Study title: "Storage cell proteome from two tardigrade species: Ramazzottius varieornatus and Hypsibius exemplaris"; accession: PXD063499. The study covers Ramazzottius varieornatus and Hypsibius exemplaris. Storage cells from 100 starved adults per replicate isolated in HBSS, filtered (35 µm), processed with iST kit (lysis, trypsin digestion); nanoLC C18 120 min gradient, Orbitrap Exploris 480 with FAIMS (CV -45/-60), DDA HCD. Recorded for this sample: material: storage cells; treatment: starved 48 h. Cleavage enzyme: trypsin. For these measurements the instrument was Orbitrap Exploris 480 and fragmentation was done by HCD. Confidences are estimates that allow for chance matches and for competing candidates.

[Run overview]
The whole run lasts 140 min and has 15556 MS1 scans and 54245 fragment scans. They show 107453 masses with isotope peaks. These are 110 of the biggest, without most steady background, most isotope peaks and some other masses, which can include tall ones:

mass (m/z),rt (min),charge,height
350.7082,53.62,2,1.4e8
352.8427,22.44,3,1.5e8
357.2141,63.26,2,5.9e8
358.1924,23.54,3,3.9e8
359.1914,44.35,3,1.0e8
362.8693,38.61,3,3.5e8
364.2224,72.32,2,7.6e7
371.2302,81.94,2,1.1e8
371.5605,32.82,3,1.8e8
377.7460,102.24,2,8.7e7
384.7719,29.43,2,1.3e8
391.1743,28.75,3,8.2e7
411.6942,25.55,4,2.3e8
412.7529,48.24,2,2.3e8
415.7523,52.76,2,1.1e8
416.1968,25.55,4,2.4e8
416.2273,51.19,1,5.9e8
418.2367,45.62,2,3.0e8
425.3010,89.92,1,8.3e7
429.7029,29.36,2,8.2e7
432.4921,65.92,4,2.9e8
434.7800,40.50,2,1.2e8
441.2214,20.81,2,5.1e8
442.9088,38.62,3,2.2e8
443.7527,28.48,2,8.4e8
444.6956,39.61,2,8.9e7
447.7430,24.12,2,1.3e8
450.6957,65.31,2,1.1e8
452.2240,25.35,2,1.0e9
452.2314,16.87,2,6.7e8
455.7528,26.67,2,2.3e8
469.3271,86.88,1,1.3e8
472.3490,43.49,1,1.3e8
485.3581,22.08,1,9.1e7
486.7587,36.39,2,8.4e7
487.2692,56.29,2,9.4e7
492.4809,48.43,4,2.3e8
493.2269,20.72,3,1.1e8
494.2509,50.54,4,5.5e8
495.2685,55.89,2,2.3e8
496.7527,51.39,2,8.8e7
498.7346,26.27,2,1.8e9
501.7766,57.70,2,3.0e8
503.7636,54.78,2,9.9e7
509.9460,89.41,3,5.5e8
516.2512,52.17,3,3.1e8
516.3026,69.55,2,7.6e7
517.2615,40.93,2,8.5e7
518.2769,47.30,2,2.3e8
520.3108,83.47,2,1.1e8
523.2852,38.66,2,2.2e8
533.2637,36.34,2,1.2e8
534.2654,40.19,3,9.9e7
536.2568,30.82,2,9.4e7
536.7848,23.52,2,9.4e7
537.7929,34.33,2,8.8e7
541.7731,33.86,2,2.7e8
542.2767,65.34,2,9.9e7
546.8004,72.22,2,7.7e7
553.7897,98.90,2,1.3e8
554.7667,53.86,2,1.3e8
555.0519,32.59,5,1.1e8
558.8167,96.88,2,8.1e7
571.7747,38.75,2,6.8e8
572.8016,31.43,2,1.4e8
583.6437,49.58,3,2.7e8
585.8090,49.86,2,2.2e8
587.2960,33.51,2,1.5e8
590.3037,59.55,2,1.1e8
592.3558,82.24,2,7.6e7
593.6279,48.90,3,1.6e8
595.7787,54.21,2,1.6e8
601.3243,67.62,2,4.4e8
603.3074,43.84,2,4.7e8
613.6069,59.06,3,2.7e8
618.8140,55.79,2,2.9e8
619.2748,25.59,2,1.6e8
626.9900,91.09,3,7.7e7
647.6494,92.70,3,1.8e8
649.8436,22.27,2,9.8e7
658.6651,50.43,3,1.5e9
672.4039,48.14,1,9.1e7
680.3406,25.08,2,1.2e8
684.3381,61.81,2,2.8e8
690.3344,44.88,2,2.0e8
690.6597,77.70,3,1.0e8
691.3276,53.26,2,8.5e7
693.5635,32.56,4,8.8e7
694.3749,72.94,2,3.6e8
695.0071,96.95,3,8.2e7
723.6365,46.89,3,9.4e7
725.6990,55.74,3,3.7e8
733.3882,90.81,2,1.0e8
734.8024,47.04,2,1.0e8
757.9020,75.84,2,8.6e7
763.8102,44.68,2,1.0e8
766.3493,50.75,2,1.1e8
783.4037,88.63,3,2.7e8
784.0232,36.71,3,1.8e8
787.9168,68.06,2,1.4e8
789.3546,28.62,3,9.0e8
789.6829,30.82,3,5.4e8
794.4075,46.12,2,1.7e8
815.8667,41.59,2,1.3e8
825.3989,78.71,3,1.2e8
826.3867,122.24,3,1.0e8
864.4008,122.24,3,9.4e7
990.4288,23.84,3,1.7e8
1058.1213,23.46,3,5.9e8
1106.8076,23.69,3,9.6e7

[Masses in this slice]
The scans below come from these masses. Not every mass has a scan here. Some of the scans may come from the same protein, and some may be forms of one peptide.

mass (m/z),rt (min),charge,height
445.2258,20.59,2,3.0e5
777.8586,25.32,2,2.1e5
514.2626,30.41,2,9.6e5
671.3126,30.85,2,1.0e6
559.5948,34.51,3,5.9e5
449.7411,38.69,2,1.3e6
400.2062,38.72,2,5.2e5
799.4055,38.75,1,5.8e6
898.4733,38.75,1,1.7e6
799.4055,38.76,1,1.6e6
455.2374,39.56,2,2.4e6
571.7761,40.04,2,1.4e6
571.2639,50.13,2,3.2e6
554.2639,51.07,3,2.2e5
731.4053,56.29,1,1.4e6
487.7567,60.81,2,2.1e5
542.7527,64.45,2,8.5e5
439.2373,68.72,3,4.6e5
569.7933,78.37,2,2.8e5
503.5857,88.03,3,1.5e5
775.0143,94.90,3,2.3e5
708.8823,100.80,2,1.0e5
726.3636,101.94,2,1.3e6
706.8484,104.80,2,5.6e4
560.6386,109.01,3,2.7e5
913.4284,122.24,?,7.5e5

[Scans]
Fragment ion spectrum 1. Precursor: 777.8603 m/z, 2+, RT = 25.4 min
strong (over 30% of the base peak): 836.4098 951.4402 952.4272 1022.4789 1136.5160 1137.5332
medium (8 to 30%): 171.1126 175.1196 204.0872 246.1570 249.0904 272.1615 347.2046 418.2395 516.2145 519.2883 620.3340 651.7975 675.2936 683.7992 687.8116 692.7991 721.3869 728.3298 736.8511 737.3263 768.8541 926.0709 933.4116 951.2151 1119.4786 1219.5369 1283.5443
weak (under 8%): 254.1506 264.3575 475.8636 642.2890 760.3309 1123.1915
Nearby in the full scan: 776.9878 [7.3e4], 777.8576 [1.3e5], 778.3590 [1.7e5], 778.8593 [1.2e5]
What each peak is: b(2) = 171.1126, y(1) = 175.1196, y(2) = 246.1570, internal TM[Oxidation] = 249.0904, b(3)-H2O = 254.1506, b(3) = 272.1615, y(3) = 347.2046, y(4) = 418.2395, b(5)-NH3 = 516.2145, y(5) = 519.2883, y(6) = 620.3340, y(12)++ = 642.2890, y(13)-H2O++ = 683.7992, y(13)++ = 692.7991, y(7) = 721.3869, y(14)++ = 728.3298, precursor-H2O++ = 768.8541, y(8) = 836.4098, y(9)-H2O = 933.4116, y(9) = 951.4402, y(10) = 1022.4789, b(11)-H2O = 1119.4786, y(11) = 1136.5160, y(12) = 1283.5443
Peptide: VATM[Oxidation]NADDTTTATAR
Certainty: 99%
Other possibilities: none close
Source protein: MICOS complex subunit (RvY_13809-1, A0A1D1VP61)

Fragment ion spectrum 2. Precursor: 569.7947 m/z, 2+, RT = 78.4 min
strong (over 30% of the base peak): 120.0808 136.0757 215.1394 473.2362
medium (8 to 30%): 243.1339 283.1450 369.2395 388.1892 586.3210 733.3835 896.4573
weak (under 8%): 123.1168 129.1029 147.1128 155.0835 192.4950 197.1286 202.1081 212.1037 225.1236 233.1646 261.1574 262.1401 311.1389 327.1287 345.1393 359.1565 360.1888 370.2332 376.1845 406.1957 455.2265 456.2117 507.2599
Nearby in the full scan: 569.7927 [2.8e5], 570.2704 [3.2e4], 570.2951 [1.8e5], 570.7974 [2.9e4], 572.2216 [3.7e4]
What each peak is: Imm-F = 120.0808, y(1)-H2O = 129.1029, Imm-Y = 136.0757, y(1) = 147.1128, internal PN = 212.1037, a(2) = 215.1394, b(2)-H2O = 225.1236, b(2) = 243.1339, y(2) = 262.1401, internal YF-CO = 283.1450, internal YF = 311.1389, internal PND = 327.1287, y(3)-NH3 = 359.1565, y(3) = 376.1845, b(3)-H2O = 388.1892, b(3) = 406.1957, y(4)-H2O = 455.2265, y(4)-NH3 = 456.2117, y(4) = 473.2362, y(5) = 586.3210, y(6) = 733.3835, y(7) = 896.4573
Peptide: ELYFIPNDK
Certainty: 99%
Other possibilities: none close
Source protein: Methylosome subunit pICln (RvY_09675-1, A0A1D1VI09)

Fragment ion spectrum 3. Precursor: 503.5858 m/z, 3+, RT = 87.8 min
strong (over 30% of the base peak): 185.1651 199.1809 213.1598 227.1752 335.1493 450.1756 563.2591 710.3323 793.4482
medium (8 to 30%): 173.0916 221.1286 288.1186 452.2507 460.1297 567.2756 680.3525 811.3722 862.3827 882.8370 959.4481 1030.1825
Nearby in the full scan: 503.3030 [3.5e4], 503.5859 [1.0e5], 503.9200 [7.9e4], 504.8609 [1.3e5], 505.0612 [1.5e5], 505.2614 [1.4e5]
What each peak is: internal TA = 173.0916, a(2) = 199.1809, b(2) = 227.1752, internal TAD = 288.1186, y(2) = 335.1493, y(3) = 450.1756, y(4) = 563.2591, y(5) = 710.3323, y(6) = 811.3722
Peptide: ILTADPSTFIDC[Carbamidomethyl]R
Certainty: 99%
Other possibilities: none close
Source protein: SRCR domain-containing protein (RvY_05618-1, A0A1D1UVN0)

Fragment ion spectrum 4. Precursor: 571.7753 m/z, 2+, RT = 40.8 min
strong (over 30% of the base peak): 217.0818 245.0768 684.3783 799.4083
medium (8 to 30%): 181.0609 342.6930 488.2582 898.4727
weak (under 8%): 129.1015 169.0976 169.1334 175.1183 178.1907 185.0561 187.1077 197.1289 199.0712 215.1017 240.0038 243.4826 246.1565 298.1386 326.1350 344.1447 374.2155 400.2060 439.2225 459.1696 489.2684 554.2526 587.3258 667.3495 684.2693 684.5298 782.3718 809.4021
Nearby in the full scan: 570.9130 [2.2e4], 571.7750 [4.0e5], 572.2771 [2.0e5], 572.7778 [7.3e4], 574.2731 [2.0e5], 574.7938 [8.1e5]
What each peak is: internal PV-CO = 169.1334, y(1) = 175.1183, internal VD-CO = 187.1077, internal PV = 197.1289, internal VD = 215.1017, a(2) = 217.0818, b(2) = 245.0768, y(2) = 246.1565, b(3)-H2O = 326.1350, y(6)++ = 342.6930, b(3) = 344.1447, y(3) = 374.2155, y(7)++ = 400.2060, b(4) = 459.1696, y(4) = 488.2582, y(5) = 587.3258, y(6)-NH3 = 667.3495, y(6) = 684.3783, y(7)-NH3 = 782.3718, y(7) = 799.4083, y(8) = 898.4727
Peptide: DEVDPVNQAR
Certainty: 99%
Other possibilities: none close
Source protein: SRCR domain-containing protein (RvY_05618-1, A0A1D1UVN0)

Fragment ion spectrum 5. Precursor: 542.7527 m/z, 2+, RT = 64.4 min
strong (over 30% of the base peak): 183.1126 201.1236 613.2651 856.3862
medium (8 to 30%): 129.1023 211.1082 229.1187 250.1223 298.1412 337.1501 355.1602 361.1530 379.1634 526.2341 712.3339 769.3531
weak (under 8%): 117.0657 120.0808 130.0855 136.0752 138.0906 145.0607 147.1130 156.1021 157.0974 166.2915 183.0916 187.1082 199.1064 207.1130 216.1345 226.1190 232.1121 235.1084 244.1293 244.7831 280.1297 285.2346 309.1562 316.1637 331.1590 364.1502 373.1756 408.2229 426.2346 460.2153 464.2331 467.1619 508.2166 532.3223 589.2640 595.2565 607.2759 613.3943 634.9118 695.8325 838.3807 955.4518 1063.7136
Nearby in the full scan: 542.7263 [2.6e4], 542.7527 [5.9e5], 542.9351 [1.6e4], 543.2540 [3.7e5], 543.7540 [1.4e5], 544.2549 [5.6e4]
What each peak is: internal SG-CO = 117.0657, Imm-F = 120.0808, y(1)-H2O = 129.1023, y(1)-NH3 = 130.0855, internal SG = 145.0607, y(1) = 147.1130, internal GV = 157.0974, internal VS = 187.1082, a(2) = 201.1236, internal SF-CO = 207.1130, b(2)-H2O = 211.1082, internal VSG-H2O = 226.1190, b(2) = 229.1187, y(2)-H2O = 232.1121, internal SF = 235.1084, internal VSG = 244.1293, y(2) = 250.1223, b(3)-H2O = 298.1412, internal SGVS = 331.1590, b(4)-H2O = 355.1602, y(3)-H2O = 361.1530, internal SFE = 364.1502, b(4) = 373.1756, y(3) = 379.1634, internal SFEC = 467.1619, y(4) = 526.2341, y(5)-H2O = 595.2565, y(5) = 613.2651, y(6) = 712.3339, y(7) = 769.3531, y(8)-H2O = 838.3807, y(8) = 856.3862, y(9) = 955.4518
Peptide: EVSGVSFECK
Certainty: 99%
Other possibilities: none close
Source protein: SRCR domain-containing protein (RvY_05618-1, A0A1D1UVN0)

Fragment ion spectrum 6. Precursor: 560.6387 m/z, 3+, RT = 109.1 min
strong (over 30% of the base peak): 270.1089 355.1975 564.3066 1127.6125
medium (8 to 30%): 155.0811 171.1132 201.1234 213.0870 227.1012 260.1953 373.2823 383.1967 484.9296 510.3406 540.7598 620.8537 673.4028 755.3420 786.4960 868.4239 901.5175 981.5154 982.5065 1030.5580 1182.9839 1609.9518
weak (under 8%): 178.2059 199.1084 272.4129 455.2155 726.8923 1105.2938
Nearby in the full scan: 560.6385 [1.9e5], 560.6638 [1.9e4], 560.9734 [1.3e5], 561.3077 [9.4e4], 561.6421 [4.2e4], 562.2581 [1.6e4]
What each peak is: internal GP = 155.0811, b(2) = 171.1132, internal PE-CO = 199.1084, internal PD = 213.0870, internal PE = 227.1012, y(2) = 260.1953, internal GPD = 270.1089, y(3) = 373.2823, internal LGPD = 383.1967, internal DLPE = 455.2155, y(12)+++ = 484.9296, y(4) = 510.3406, y(9)++ = 564.3066, y(10)++ = 620.8537, y(5) = 673.4028, y(12)++ = 726.8923, internal PEDLYH = 755.3420, y(6) = 786.4960, y(7) = 901.5175, y(8) = 1030.5580, y(9) = 1127.6125
Peptide: GLGPDLPEDLYHLIK
Certainty: 99%
Other possibilities: none close
Source protein: Small ribosomal subunit protein uS15 (BV898_11473, A0A1W0WGM7, Hypsibius exemplaris)

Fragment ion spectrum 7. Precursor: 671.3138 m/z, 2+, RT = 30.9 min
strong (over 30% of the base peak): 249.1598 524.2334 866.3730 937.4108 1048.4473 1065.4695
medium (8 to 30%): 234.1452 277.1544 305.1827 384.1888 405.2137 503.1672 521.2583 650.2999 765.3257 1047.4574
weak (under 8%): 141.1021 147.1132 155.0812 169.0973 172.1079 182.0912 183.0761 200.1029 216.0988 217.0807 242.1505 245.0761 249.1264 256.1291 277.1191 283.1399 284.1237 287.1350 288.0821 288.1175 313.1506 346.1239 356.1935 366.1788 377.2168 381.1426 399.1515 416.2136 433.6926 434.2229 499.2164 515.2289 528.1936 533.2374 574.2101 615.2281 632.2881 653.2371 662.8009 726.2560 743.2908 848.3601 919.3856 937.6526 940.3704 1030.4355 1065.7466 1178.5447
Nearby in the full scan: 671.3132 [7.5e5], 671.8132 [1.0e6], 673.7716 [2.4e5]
What each peak is: y(1) = 147.1132, internal QA-CO = 172.1079, internal QA = 200.1029, internal TD = 217.0807, y(2) = 234.1452, internal IQ = 242.1505, internal DE = 245.0761, a(2) = 249.1598, b(2) = 277.1544, internal ATD = 288.1175, y(3) = 305.1827, internal TDE = 346.1239, a(3) = 377.2168, b(3) = 405.2137, y(4)-H2O = 416.2136, y(8)++ = 433.6926, y(4) = 434.2229, y(5) = 521.2583, y(10)-H2O++ = 524.2334, y(10)++ = 533.2374, y(6)-H2O = 632.2881, y(6) = 650.2999, precursor-NH3++ = 662.8009, y(7) = 765.3257, y(8)-H2O = 848.3601, y(8) = 866.3730, y(9) = 937.4108, y(10)-H2O = 1047.4574, y(10)-NH3 = 1048.4473, y(10) = 1065.4695, y(11) = 1178.5447
Peptide: YIQATDESEASK
Certainty: 99%
Other possibilities: none close
Source protein: ADF-H domain-containing protein (RvY_00186-1, A0A1D1UBV0)

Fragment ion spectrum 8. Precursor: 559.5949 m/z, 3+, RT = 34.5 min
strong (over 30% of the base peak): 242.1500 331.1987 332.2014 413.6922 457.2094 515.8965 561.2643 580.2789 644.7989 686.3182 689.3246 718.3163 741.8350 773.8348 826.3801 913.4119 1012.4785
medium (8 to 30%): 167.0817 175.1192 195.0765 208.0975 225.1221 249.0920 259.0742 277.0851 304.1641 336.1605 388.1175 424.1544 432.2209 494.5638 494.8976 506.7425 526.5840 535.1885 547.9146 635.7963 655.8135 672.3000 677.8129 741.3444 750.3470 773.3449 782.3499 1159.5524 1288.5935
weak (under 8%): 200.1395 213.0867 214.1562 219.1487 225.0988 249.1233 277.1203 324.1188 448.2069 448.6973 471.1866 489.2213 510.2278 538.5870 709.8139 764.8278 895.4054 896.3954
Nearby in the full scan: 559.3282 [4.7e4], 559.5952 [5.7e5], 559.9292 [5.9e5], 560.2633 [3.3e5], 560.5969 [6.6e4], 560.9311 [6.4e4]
What each peak is: y(1) = 175.1192, y(3)-NH3++ = 208.0975, a(2) = 214.1562, internal SH = 225.0988, b(2)-NH3 = 225.1221, b(2) = 242.1500, internal M[Oxidation]E-CO = 249.0920, internal EF-CO = 249.1233, internal M[Oxidation]E-H2O = 259.0742, internal M[Oxidation]E = 277.0851, internal EF = 277.1203, y(2) = 304.1641, y(5)-H2O++ = 336.1605, y(6)++ = 413.6922, internal M[Oxidation]EF = 424.1544, y(3) = 432.2209, y(7)-H2O++ = 448.2069, y(7)-NH3++ = 448.6973, y(7)++ = 457.2094, y(8)++ = 506.7425, y(4) = 561.2643, y(9)++ = 580.2789, y(10)-H2O++ = 635.7963, y(10)++ = 644.7989, y(5)-NH3 = 672.3000, y(11)-CH4SO++ = 686.3182, y(5) = 689.3246, y(11)-NH3++ = 709.8139, y(11)++ = 718.3163, y(12)-CH4SO++ = 750.3470, y(12)-H2O++ = 773.3449, y(12)-NH3++ = 773.8348, y(12)++ = 782.3499, y(6) = 826.3801, y(7)-H2O = 895.4054, y(7)-NH3 = 896.3954, y(7) = 913.4119, y(8) = 1012.4785, y(9) = 1159.5524, y(10) = 1288.5935
Peptide: IQM[Oxidation]EFVSHQEQER
Certainty: 99%
Other possibilities: none close
Source protein: EIF-4F 25 kDa subunit (RvY_03327-1, A0A1D1UXW1)

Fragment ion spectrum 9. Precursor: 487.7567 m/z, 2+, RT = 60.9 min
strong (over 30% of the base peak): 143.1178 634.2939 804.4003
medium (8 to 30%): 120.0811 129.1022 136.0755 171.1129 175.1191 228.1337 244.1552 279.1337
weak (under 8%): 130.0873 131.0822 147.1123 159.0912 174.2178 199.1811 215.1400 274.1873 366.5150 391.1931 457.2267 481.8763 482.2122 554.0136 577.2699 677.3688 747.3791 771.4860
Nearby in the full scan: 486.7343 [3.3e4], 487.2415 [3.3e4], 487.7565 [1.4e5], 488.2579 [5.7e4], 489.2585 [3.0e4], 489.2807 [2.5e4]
What each peak is: a(2) = 143.1178, Imm-W = 159.0912, b(2) = 171.1129, y(1) = 175.1191, b(3) = 228.1337, y(3) = 391.1931, y(4) = 577.2699, y(5) = 634.2939, y(6) = 747.3791, y(7) = 804.4003
Peptide: AVGLGWSER
Certainty: 99%
Other possibilities: none close
Source protein: MICOS complex subunit (RvY_13809-1, A0A1D1VP61)

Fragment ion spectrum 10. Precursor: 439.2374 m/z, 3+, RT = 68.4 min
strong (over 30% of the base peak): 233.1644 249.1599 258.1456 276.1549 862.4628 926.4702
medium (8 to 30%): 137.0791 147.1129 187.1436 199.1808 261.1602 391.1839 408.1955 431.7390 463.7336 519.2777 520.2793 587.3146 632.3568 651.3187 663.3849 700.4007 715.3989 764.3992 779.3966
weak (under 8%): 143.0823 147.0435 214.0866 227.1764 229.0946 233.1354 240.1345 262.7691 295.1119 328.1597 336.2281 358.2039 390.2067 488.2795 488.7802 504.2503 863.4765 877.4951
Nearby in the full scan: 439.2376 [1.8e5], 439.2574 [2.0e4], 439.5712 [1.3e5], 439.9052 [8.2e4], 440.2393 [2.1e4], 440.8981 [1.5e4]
What each peak is: y(1) = 147.1129, internal II-CO = 199.1808, internal II = 227.1764, internal IF-CO = 233.1644, a(2) = 249.1599, y(2)-H2O = 258.1456, internal IF = 261.1602, y(2) = 276.1549, internal FM[Oxidation] = 295.1119, y(6)-CH4SO++ = 358.2039, y(6)++ = 390.2067, y(3) = 391.1839, internal IFM[Oxidation] = 408.1955, y(7)-CH4SO++ = 431.7390, y(7)++ = 463.7336, y(8)-CH4SO++ = 488.2795, y(8)-CH4SO++ isotope = 488.7802, internal M[Oxidation]IKD = 504.2503, y(4) = 519.2777, y(8)++ = 520.2793, y(5) = 632.3568, y(6)-CH4SO = 715.3989, y(6) = 779.3966, y(7)-CH4SO = 862.4628, y(7) = 926.4702
Peptide: YIIFM[Oxidation]IKDEK
Certainty: 99%
Other possibilities: none close
Source protein: ADF-H domain-containing protein (RvY_00186-1, A0A1D1UBV0)

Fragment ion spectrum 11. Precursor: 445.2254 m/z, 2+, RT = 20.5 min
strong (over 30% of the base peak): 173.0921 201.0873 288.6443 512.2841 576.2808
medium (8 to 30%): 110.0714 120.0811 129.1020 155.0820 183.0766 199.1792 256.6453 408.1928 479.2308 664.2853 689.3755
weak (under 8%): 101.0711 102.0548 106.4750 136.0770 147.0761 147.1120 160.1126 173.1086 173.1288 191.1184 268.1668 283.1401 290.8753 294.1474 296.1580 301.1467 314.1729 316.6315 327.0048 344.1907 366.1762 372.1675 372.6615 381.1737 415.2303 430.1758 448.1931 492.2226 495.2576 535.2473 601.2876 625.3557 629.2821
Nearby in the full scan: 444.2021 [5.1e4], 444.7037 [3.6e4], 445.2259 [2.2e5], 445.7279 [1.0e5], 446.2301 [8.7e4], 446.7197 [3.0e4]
What each peak is: a(1) = 102.0548, y(1)-H2O = 129.1020, y(1) = 147.1120, a(2) = 173.0921, b(2)-H2O = 183.0766, b(2) = 201.0873, y(5)-CH4SO++ = 256.6453, internal PAN = 283.1401, y(5)++ = 288.6443, y(2) = 294.1474, b(3)-H2O = 296.1580, b(3) = 314.1729, y(3)-CH4SO = 344.1907, y(3) = 408.1928, y(4)-CH4SO = 415.2303, internal PANM[Oxidation] = 430.1758, y(4) = 479.2308, y(5)-CH4SO = 512.2841, y(5) = 576.2808, y(6) = 689.3755
Peptide: EALPANM[Oxidation]K
Certainty: 95%
Other possibilities: none close
Source protein: EIF-4F 25 kDa subunit (RvY_03327-1, A0A1D1UXW1)

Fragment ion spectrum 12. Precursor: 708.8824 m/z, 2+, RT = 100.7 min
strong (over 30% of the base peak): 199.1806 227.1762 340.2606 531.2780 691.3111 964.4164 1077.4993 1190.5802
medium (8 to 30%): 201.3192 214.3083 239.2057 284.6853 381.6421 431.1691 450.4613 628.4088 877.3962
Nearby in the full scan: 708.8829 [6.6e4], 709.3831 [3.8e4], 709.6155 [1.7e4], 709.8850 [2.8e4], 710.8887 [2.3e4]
What each peak is: a(2) = 199.1806, b(2) = 227.1762, b(3) = 340.2606, y(5) = 531.2780, y(6) = 691.3111, y(7) = 877.3962, y(8) = 964.4164, y(9) = 1077.4993, y(10) = 1190.5802
Peptide: LILLSWC[Carbamidomethyl]PDTAK
Certainty: 99%
Other possibilities: none close
Source protein: ADF-H domain-containing protein (RvY_00186-1, A0A1D1UBV0)

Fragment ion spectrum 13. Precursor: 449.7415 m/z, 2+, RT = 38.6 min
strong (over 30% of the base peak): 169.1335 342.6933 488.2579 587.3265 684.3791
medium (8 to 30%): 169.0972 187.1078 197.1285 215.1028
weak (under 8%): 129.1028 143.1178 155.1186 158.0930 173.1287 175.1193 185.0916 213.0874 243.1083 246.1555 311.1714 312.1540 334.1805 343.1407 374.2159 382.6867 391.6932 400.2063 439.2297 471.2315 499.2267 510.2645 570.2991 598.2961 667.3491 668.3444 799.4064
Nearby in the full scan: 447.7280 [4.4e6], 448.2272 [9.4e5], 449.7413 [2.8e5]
Against scan 4, the neutral mass is about 244.07 Da lighter. Recurring here: that scan's y(2), y(3), y(4), y(5), y(6), y(6)++, y(7) and y(7)++. Moved by the same mass: scan 4's b(4) to 215.1028 (b(2) here).
What each peak is: y(1)-NH3 = 158.0930, internal PV-CO = 169.1335, y(1) = 175.1193, internal DP-CO = 185.0916, a(2) = 187.1078, internal PV = 197.1285, internal DP = 213.0874, b(2) = 215.1028, internal NQ = 243.1083, y(2) = 246.1555, internal PVN = 311.1714, b(3) = 312.1540, y(6)-NH3++ = 334.1805, y(6)++ = 342.6933, y(3) = 374.2159, y(7)-NH3++ = 391.6932, y(7)++ = 400.2063, internal PVNQ = 439.2297, y(4)-NH3 = 471.2315, y(4) = 488.2579, internal PVNQA = 510.2645, y(5)-NH3 = 570.2991, y(5) = 587.3265, y(6)-NH3 = 667.3491, y(6) = 684.3791, y(7) = 799.4064
Peptide: VDPVNQAR
Certainty: 99%
Other possibilities: none close
Source protein: SRCR domain-containing protein (RvY_05618-1, A0A1D1UVN0)

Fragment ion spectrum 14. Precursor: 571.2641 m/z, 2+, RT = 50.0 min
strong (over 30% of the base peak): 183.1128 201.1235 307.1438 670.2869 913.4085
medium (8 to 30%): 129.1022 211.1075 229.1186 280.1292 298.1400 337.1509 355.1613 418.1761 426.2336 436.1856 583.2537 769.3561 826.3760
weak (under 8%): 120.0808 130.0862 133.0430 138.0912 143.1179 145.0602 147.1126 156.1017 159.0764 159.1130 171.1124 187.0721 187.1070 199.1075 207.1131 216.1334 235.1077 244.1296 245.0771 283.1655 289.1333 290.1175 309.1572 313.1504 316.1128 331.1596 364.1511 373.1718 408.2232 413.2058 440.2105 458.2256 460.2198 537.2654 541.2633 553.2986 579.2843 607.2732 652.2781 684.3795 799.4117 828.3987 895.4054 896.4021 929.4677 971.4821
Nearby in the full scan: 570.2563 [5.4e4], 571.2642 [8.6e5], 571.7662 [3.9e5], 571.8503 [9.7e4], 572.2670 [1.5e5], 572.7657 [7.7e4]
Compared with scan 5, this peptide measures about 57.02 Da heavier. Recurring here: that scan's b(2), b(4) and y(1). Moved by the same mass: scan 5's y(2) to 307.1438, y(3) to 436.1856, y(4) to 583.2537, y(5) to 670.2869, y(6) to 769.3561.
What each peak is: Imm-F = 120.0808, y(1)-H2O = 129.1022, y(1)-NH3 = 130.0862, Imm-C(cam) = 133.0430, internal SG = 145.0602, y(1) = 147.1126, internal VS-CO = 159.1130, internal VS = 187.1070, a(2) = 201.1235, internal SF-CO = 207.1131, b(2)-H2O = 211.1075, b(2) = 229.1186, internal SF = 235.1077, internal VSG = 244.1296, y(2)-H2O = 289.1333, y(2)-NH3 = 290.1175, b(3)-H2O = 298.1400, y(2) = 307.1438, internal SGVS = 331.1596, b(4)-H2O = 355.1613, internal SFE = 364.1511, b(4) = 373.1718, y(3)-H2O = 418.1761, y(3) = 436.1856, b(6)-H2O = 541.2633, y(4) = 583.2537, y(5)-H2O = 652.2781, y(5) = 670.2869, y(6) = 769.3561, y(7) = 826.3760, y(8)-H2O = 895.4054, y(8)-H2O isotope = 896.4021, y(8) = 913.4085
Peptide: EVSGVSFEC[Carbamidomethyl]K
Certainty: 99%
Other possibilities: none close
Source protein: SRCR domain-containing protein (RvY_05618-1, A0A1D1UVN0)

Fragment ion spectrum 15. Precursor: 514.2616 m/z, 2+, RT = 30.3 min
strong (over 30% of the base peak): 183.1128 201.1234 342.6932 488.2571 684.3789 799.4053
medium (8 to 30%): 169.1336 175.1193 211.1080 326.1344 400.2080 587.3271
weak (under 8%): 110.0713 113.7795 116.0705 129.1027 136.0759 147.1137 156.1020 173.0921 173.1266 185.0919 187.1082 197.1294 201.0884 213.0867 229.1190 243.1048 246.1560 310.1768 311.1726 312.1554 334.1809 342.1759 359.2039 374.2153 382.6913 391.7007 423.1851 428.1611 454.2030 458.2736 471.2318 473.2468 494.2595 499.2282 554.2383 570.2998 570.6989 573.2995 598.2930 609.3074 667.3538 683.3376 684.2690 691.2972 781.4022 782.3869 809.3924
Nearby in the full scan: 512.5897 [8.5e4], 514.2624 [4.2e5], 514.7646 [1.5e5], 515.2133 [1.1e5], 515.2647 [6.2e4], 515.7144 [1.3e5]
Against scan 4, the neutral mass is about 115.03 Da lighter. Shared peaks include scan 4's y(2), y(3), y(4), y(5), y(6), y(6)++, y(7) and y(7)++. Moved by the same mass: that scan's b(3) to 229.1190 (b(2) here).
What each peak is: internal PV-CO = 169.1336, y(1) = 175.1193, internal DP-CO = 185.0919, internal PV = 197.1294, a(2) = 201.1234, b(2)-H2O = 211.1080, internal DP = 213.0867, b(2) = 229.1190, y(2) = 246.1560, internal PVN = 311.1726, internal VDP = 312.1554, b(3)-H2O = 326.1344, y(6)-NH3++ = 334.1809, internal VNQ = 342.1759, y(6)++ = 342.6932, y(3) = 374.2153, y(7)++ = 400.2080, b(4)-H2O = 423.1851, y(4)-NH3 = 471.2318, y(4) = 488.2571, y(5)-NH3 = 570.2998, y(5) = 587.3271, y(6)-NH3 = 667.3538, y(6) = 684.3789, y(7)-H2O = 781.4022, y(7)-NH3 = 782.3869, y(7) = 799.4053
Peptide: EVDPVNQAR
Certainty: 99%
Other possibilities: none close
Source protein: SRCR domain-containing protein (RvY_05618-1, A0A1D1UVN0)

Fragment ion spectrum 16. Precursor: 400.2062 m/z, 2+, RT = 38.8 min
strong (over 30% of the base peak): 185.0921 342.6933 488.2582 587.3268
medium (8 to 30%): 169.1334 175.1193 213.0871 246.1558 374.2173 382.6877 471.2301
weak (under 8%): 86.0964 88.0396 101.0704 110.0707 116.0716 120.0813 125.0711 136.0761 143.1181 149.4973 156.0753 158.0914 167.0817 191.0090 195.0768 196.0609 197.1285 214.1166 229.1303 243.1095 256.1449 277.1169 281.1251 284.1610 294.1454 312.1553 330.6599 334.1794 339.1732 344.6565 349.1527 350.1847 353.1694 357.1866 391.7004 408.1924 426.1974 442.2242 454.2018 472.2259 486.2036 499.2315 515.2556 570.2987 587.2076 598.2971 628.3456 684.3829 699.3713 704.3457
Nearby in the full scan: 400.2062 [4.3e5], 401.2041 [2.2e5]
Compared with scan 13, the neutral mass is about 99.07 Da lighter. The two peak together, so the shorter may have broken off the longer in the ion source. The peaks in common include scan 13's y(1), y(2), y(3), y(4), y(5), y(6) and y(6)++. Shifted by that mass: that scan's b(3) to 213.0871 (b(2) here).
What each peak is: a(1) = 88.0396, Imm-Q = 101.0704, y(1)-NH3 = 158.0914, internal PV-CO = 169.1334, y(1) = 175.1193, a(2) = 185.0921, b(2)-H2O = 195.0768, internal PV = 197.1285, b(2) = 213.0871, internal VN = 214.1166, y(2)-NH3 = 229.1303, internal NQ = 243.1095, y(2) = 246.1558, a(3) = 284.1610, b(3)-H2O = 294.1454, b(3) = 312.1553, y(6)-NH3++ = 334.1794, y(6)++ = 342.6933, y(3)-NH3 = 357.1866, y(3) = 374.2173, b(4)-H2O = 408.1924, b(4) = 426.1974, y(4)-NH3 = 471.2301, y(4) = 488.2582, y(5)-NH3 = 570.2987, y(5) = 587.3268, y(6) = 684.3829
Peptide: DPVNQAR
Certainty: 99%
Other possibilities: none close
Source protein: SRCR domain-containing protein (RvY_05618-1, A0A1D1UVN0)

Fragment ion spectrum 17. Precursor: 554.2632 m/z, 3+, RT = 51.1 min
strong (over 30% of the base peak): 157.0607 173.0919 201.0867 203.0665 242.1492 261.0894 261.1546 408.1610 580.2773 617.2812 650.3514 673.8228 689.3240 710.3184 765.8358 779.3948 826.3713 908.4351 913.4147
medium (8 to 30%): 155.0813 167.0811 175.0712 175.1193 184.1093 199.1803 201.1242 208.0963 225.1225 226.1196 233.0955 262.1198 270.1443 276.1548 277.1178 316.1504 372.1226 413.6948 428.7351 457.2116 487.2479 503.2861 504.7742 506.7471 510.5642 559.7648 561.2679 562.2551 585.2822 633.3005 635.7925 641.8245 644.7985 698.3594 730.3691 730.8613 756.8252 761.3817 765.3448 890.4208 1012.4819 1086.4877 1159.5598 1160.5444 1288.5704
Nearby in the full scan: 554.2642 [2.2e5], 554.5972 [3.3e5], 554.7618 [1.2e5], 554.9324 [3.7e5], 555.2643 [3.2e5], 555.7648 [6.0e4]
Relative to scan 8, the neutral mass is about 16.00 Da lighter. Shared peaks include that scan's y(7), y(7)++, y(8), y(8)++, y(9), y(9)++, y(10) and y(10)++. Moved by the same mass, divided by the ion's charge: that scan's y(11)++ to 710.3184.
What each peak is: y(1) = 175.1193, y(3)-NH3++ = 208.0963, b(2)-NH3 = 225.1225, b(2) = 242.1492, internal MEF = 408.1610, y(6)++ = 413.6948, y(7)++ = 457.2116, y(8)++ = 506.7471, y(4) = 561.2679, y(9)++ = 580.2773, y(10)-H2O++ = 635.7925, y(10)++ = 644.7985, y(5) = 689.3240, y(11)++ = 710.3184, b(6)-H2O = 730.3691, y(12)-H2O++ = 765.3448, y(12)-NH3++ = 765.8358, y(6) = 826.3713, y(7) = 913.4147, y(8) = 1012.4819, y(9) = 1159.5598, y(10) = 1288.5704
Peptide: IQMEFVSHQEQER
Certainty: 99%
Other possibilities: none close
Source protein: EIF-4F 25 kDa subunit (RvY_03327-1, A0A1D1UXW1)

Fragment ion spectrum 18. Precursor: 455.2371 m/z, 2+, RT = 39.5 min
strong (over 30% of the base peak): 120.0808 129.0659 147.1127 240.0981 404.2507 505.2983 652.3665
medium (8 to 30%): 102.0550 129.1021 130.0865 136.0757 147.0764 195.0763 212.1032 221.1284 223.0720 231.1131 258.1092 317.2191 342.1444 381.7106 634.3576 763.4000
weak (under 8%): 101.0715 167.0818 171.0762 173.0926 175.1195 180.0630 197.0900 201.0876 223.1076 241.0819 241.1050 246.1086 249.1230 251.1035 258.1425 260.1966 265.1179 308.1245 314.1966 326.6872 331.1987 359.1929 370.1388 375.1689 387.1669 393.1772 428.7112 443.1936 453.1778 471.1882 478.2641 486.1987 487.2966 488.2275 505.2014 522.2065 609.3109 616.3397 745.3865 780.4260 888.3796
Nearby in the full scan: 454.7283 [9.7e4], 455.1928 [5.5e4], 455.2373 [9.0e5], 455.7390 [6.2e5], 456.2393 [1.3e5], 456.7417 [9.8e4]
What each peak is: Imm-Q = 101.0715, a(1) = 102.0550, Imm-F = 120.0808, y(1)-H2O = 129.1021, y(1)-NH3 = 130.0865, y(1) = 147.1127, internal FT-CO = 221.1284, internal FT-H2O = 231.1131, b(2)-H2O = 240.0981, b(2)-NH3 = 241.0819, internal TSG = 246.1086, internal FT = 249.1230, b(2) = 258.1092, y(2) = 260.1966, y(3) = 317.2191, y(6)++ = 326.6872, internal TSGI = 359.1929, y(7)-H2O++ = 381.7106, b(3)-H2O = 387.1669, internal FTSG = 393.1772, y(4) = 404.2507, y(5) = 505.2983, y(6)-H2O = 634.3576, y(6) = 652.3665, y(7)-NH3 = 763.4000, y(7) = 780.4260
Peptide: EQFTSGIK
Certainty: 99%
Other possibilities: none close
Source protein: Uncharacterized protein (RvY_14553-1, A0A1D1VVI4)

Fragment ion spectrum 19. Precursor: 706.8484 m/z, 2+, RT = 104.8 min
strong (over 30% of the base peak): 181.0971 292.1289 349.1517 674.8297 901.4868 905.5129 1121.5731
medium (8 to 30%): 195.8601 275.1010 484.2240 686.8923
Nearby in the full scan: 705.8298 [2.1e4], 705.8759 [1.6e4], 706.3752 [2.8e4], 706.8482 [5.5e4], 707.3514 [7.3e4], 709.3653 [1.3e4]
What each peak is: b(2)-NH3 = 275.1010, b(2) = 292.1289, b(3) = 349.1517, y(7) = 901.4868, y(9) = 1121.5731
Peptide: YQGYPYSFLFK
Certainty: 90%
Other possibilities: none close
Source protein: Magnesium transporter protein 1 (BV898_05265, A0A1W0WZP5, Hypsibius exemplaris)

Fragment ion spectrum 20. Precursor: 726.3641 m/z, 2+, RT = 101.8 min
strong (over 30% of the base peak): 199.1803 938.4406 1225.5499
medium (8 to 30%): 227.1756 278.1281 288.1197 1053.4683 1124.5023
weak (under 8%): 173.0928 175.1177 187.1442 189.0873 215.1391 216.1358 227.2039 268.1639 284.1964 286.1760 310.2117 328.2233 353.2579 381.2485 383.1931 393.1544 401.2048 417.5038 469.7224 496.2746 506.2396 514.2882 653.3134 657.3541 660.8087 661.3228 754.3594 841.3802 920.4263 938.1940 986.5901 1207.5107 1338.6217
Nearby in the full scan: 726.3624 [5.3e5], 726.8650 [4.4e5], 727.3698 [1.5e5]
Compared with scan 3, this peptide measures about 57.02 Da lighter. The peaks in common include scan 3's b(2). Shifted by that mass: scan 3's y(2) to 278.1281, y(3) to 393.1544, y(4) to 506.2396, y(5) to 653.3134, y(6) to 754.3594.
What each peak is: internal TA = 173.0928, y(1) = 175.1177, internal LT-CO = 187.1442, internal ST = 189.0873, a(2) = 199.1803, internal LT = 215.1391, b(2) = 227.1756, internal LTA-H2O = 268.1639, y(2) = 278.1281, internal LTA = 286.1760, internal TAD = 288.1197, b(3)-H2O = 310.2117, b(3) = 328.2233, b(4)-H2O = 381.2485, y(3) = 393.1544, internal LTAD = 401.2048, y(8)++ = 469.7224, b(5)-H2O = 496.2746, y(4) = 506.2396, b(5) = 514.2882, y(5) = 653.3134, y(12)-H2O++ = 660.8087, internal PSTFID = 661.3228, y(6) = 754.3594, y(7) = 841.3802, y(8)-H2O = 920.4263, y(8) = 938.4406, y(9) = 1053.4683, y(10) = 1124.5023, y(11) = 1225.5499, y(12) = 1338.6217
Peptide: ILTADPSTFIDCR
Certainty: 99%
Other possibilities: none close
Source protein: SRCR domain-containing protein (RvY_05618-1, A0A1D1UVN0)

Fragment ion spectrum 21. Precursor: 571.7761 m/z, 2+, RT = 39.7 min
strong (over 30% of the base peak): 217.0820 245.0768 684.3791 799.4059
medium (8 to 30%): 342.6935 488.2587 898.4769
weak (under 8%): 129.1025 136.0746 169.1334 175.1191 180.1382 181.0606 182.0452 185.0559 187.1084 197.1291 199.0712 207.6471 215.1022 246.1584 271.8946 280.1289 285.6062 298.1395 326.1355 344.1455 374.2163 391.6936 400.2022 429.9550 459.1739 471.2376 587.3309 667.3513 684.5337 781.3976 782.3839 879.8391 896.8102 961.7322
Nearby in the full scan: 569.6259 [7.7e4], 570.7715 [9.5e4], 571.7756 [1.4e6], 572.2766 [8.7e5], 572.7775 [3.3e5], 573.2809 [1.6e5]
The same precursor as scan 4. The peaks in common include scan 4's y(3), y(4), y(5), y(6), y(6)++, y(7), y(7)++ and y(8).
What each peak is: internal PV-CO = 169.1334, y(1) = 175.1191, internal VD-CO = 187.1084, internal PV = 197.1291, internal VD = 215.1022, a(2) = 217.0820, b(2) = 245.0768, y(2) = 246.1584, b(3)-H2O = 326.1355, y(6)++ = 342.6935, b(3) = 344.1455, y(3) = 374.2163, y(7)-NH3++ = 391.6936, y(7)++ = 400.2022, b(4) = 459.1739, y(4) = 488.2587, y(5) = 587.3309, y(6)-NH3 = 667.3513, y(6) = 684.3791, y(7)-H2O = 781.3976, y(7)-NH3 = 782.3839, y(7) = 799.4059, y(8) = 898.4769
Peptide: DEVDPVNQAR
Certainty: 99%
Other possibilities: none close
Source protein: SRCR domain-containing protein (RvY_05618-1, A0A1D1UVN0)

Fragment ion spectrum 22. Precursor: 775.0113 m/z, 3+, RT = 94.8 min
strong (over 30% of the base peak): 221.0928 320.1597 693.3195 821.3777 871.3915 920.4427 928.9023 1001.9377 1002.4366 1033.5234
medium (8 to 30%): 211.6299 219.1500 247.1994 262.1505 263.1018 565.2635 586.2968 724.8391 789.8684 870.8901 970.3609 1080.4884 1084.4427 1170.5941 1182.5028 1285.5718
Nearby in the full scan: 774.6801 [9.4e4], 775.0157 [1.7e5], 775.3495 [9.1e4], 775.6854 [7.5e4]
What each peak is: -
Peptide: unknown

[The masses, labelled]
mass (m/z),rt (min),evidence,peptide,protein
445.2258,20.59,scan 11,EALPANM[Oxidation]K,EIF-4F 25 kDa subunit (A0A1D1UXW1)
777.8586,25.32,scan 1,VATM[Oxidation]NADDTTTATAR,MICOS complex subunit (A0A1D1VP61)
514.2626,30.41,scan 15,EVDPVNQAR,SRCR domain-containing protein (A0A1D1UVN0)
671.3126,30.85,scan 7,YIQATDESEASK,ADF-H domain-containing protein (A0A1D1UBV0)
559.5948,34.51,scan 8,IQM[Oxidation]EFVSHQEQER,EIF-4F 25 kDa subunit (A0A1D1UXW1)
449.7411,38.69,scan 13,VDPVNQAR,SRCR domain-containing protein (A0A1D1UVN0)
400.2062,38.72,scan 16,DPVNQAR,SRCR domain-containing protein (A0A1D1UVN0)
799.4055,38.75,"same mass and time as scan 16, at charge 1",DPVNQAR,SRCR domain-containing protein (A0A1D1UVN0)
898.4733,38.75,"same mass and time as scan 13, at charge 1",VDPVNQAR,SRCR domain-containing protein (A0A1D1UVN0)
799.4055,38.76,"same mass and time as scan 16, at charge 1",DPVNQAR,SRCR domain-containing protein (A0A1D1UVN0)
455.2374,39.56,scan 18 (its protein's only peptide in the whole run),EQFTSGIK,Uncharacterized protein (A0A1D1VVI4) (rests on one peptide)
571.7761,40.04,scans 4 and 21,DEVDPVNQAR,SRCR domain-containing protein (A0A1D1UVN0)
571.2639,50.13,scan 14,EVSGVSFEC[Carbamidomethyl]K,SRCR domain-containing protein (A0A1D1UVN0)
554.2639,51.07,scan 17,IQMEFVSHQEQER,EIF-4F 25 kDa subunit (A0A1D1UXW1)
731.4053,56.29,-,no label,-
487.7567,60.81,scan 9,AVGLGWSER,MICOS complex subunit (A0A1D1VP61)
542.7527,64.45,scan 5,EVSGVSFECK,SRCR domain-containing protein (A0A1D1UVN0)
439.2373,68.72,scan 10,YIIFM[Oxidation]IKDEK,ADF-H domain-containing protein (A0A1D1UBV0)
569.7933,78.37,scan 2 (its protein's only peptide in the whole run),ELYFIPNDK,Methylosome subunit pICln (A0A1D1VI09) (rests on one peptide)
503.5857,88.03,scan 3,ILTADPSTFIDC[Carbamidomethyl]R,SRCR domain-containing protein (A0A1D1UVN0)
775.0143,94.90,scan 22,no label,-
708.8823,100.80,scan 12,LILLSWC[Carbamidomethyl]PDTAK,ADF-H domain-containing protein (A0A1D1UBV0)
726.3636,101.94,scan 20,ILTADPSTFIDCR,SRCR domain-containing protein (A0A1D1UVN0)
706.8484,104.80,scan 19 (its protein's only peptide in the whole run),YQGYPYSFLFK,Magnesium transporter protein 1 (A0A1W0WZP5) (rests on one peptide)
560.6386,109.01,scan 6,GLGPDLPEDLYHLIK,Small ribosomal subunit protein uS15 (A0A1W0WGM7)
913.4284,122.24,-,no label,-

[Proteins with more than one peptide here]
- Scans 1 and 9: 2 peptides of MICOS complex subunit (RvY_13809-1, A0A1D1VP61). These scans cover residues 18-26 and 212-226 of its 226 residues.
- Scans 3, 4, 5, 13, 14, 15, 16, 20 and 21: 6 peptides of SRCR domain-containing protein (RvY_05618-1, A0A1D1UVN0). These scans cover residues 16-25, 32-44 and 120-129 of its 185 residues.
- Scans 7, 10 and 12: 3 peptides of ADF-H domain-containing protein (RvY_00186-1, A0A1D1UBV0). These scans cover residues 26-35, 89-100 and 124-135 of its 148 residues.
- Scans 8, 11 and 17: 2 peptides of EIF-4F 25 kDa subunit (RvY_03327-1, A0A1D1UXW1). These scans cover residues 184-204 of its 223 residues.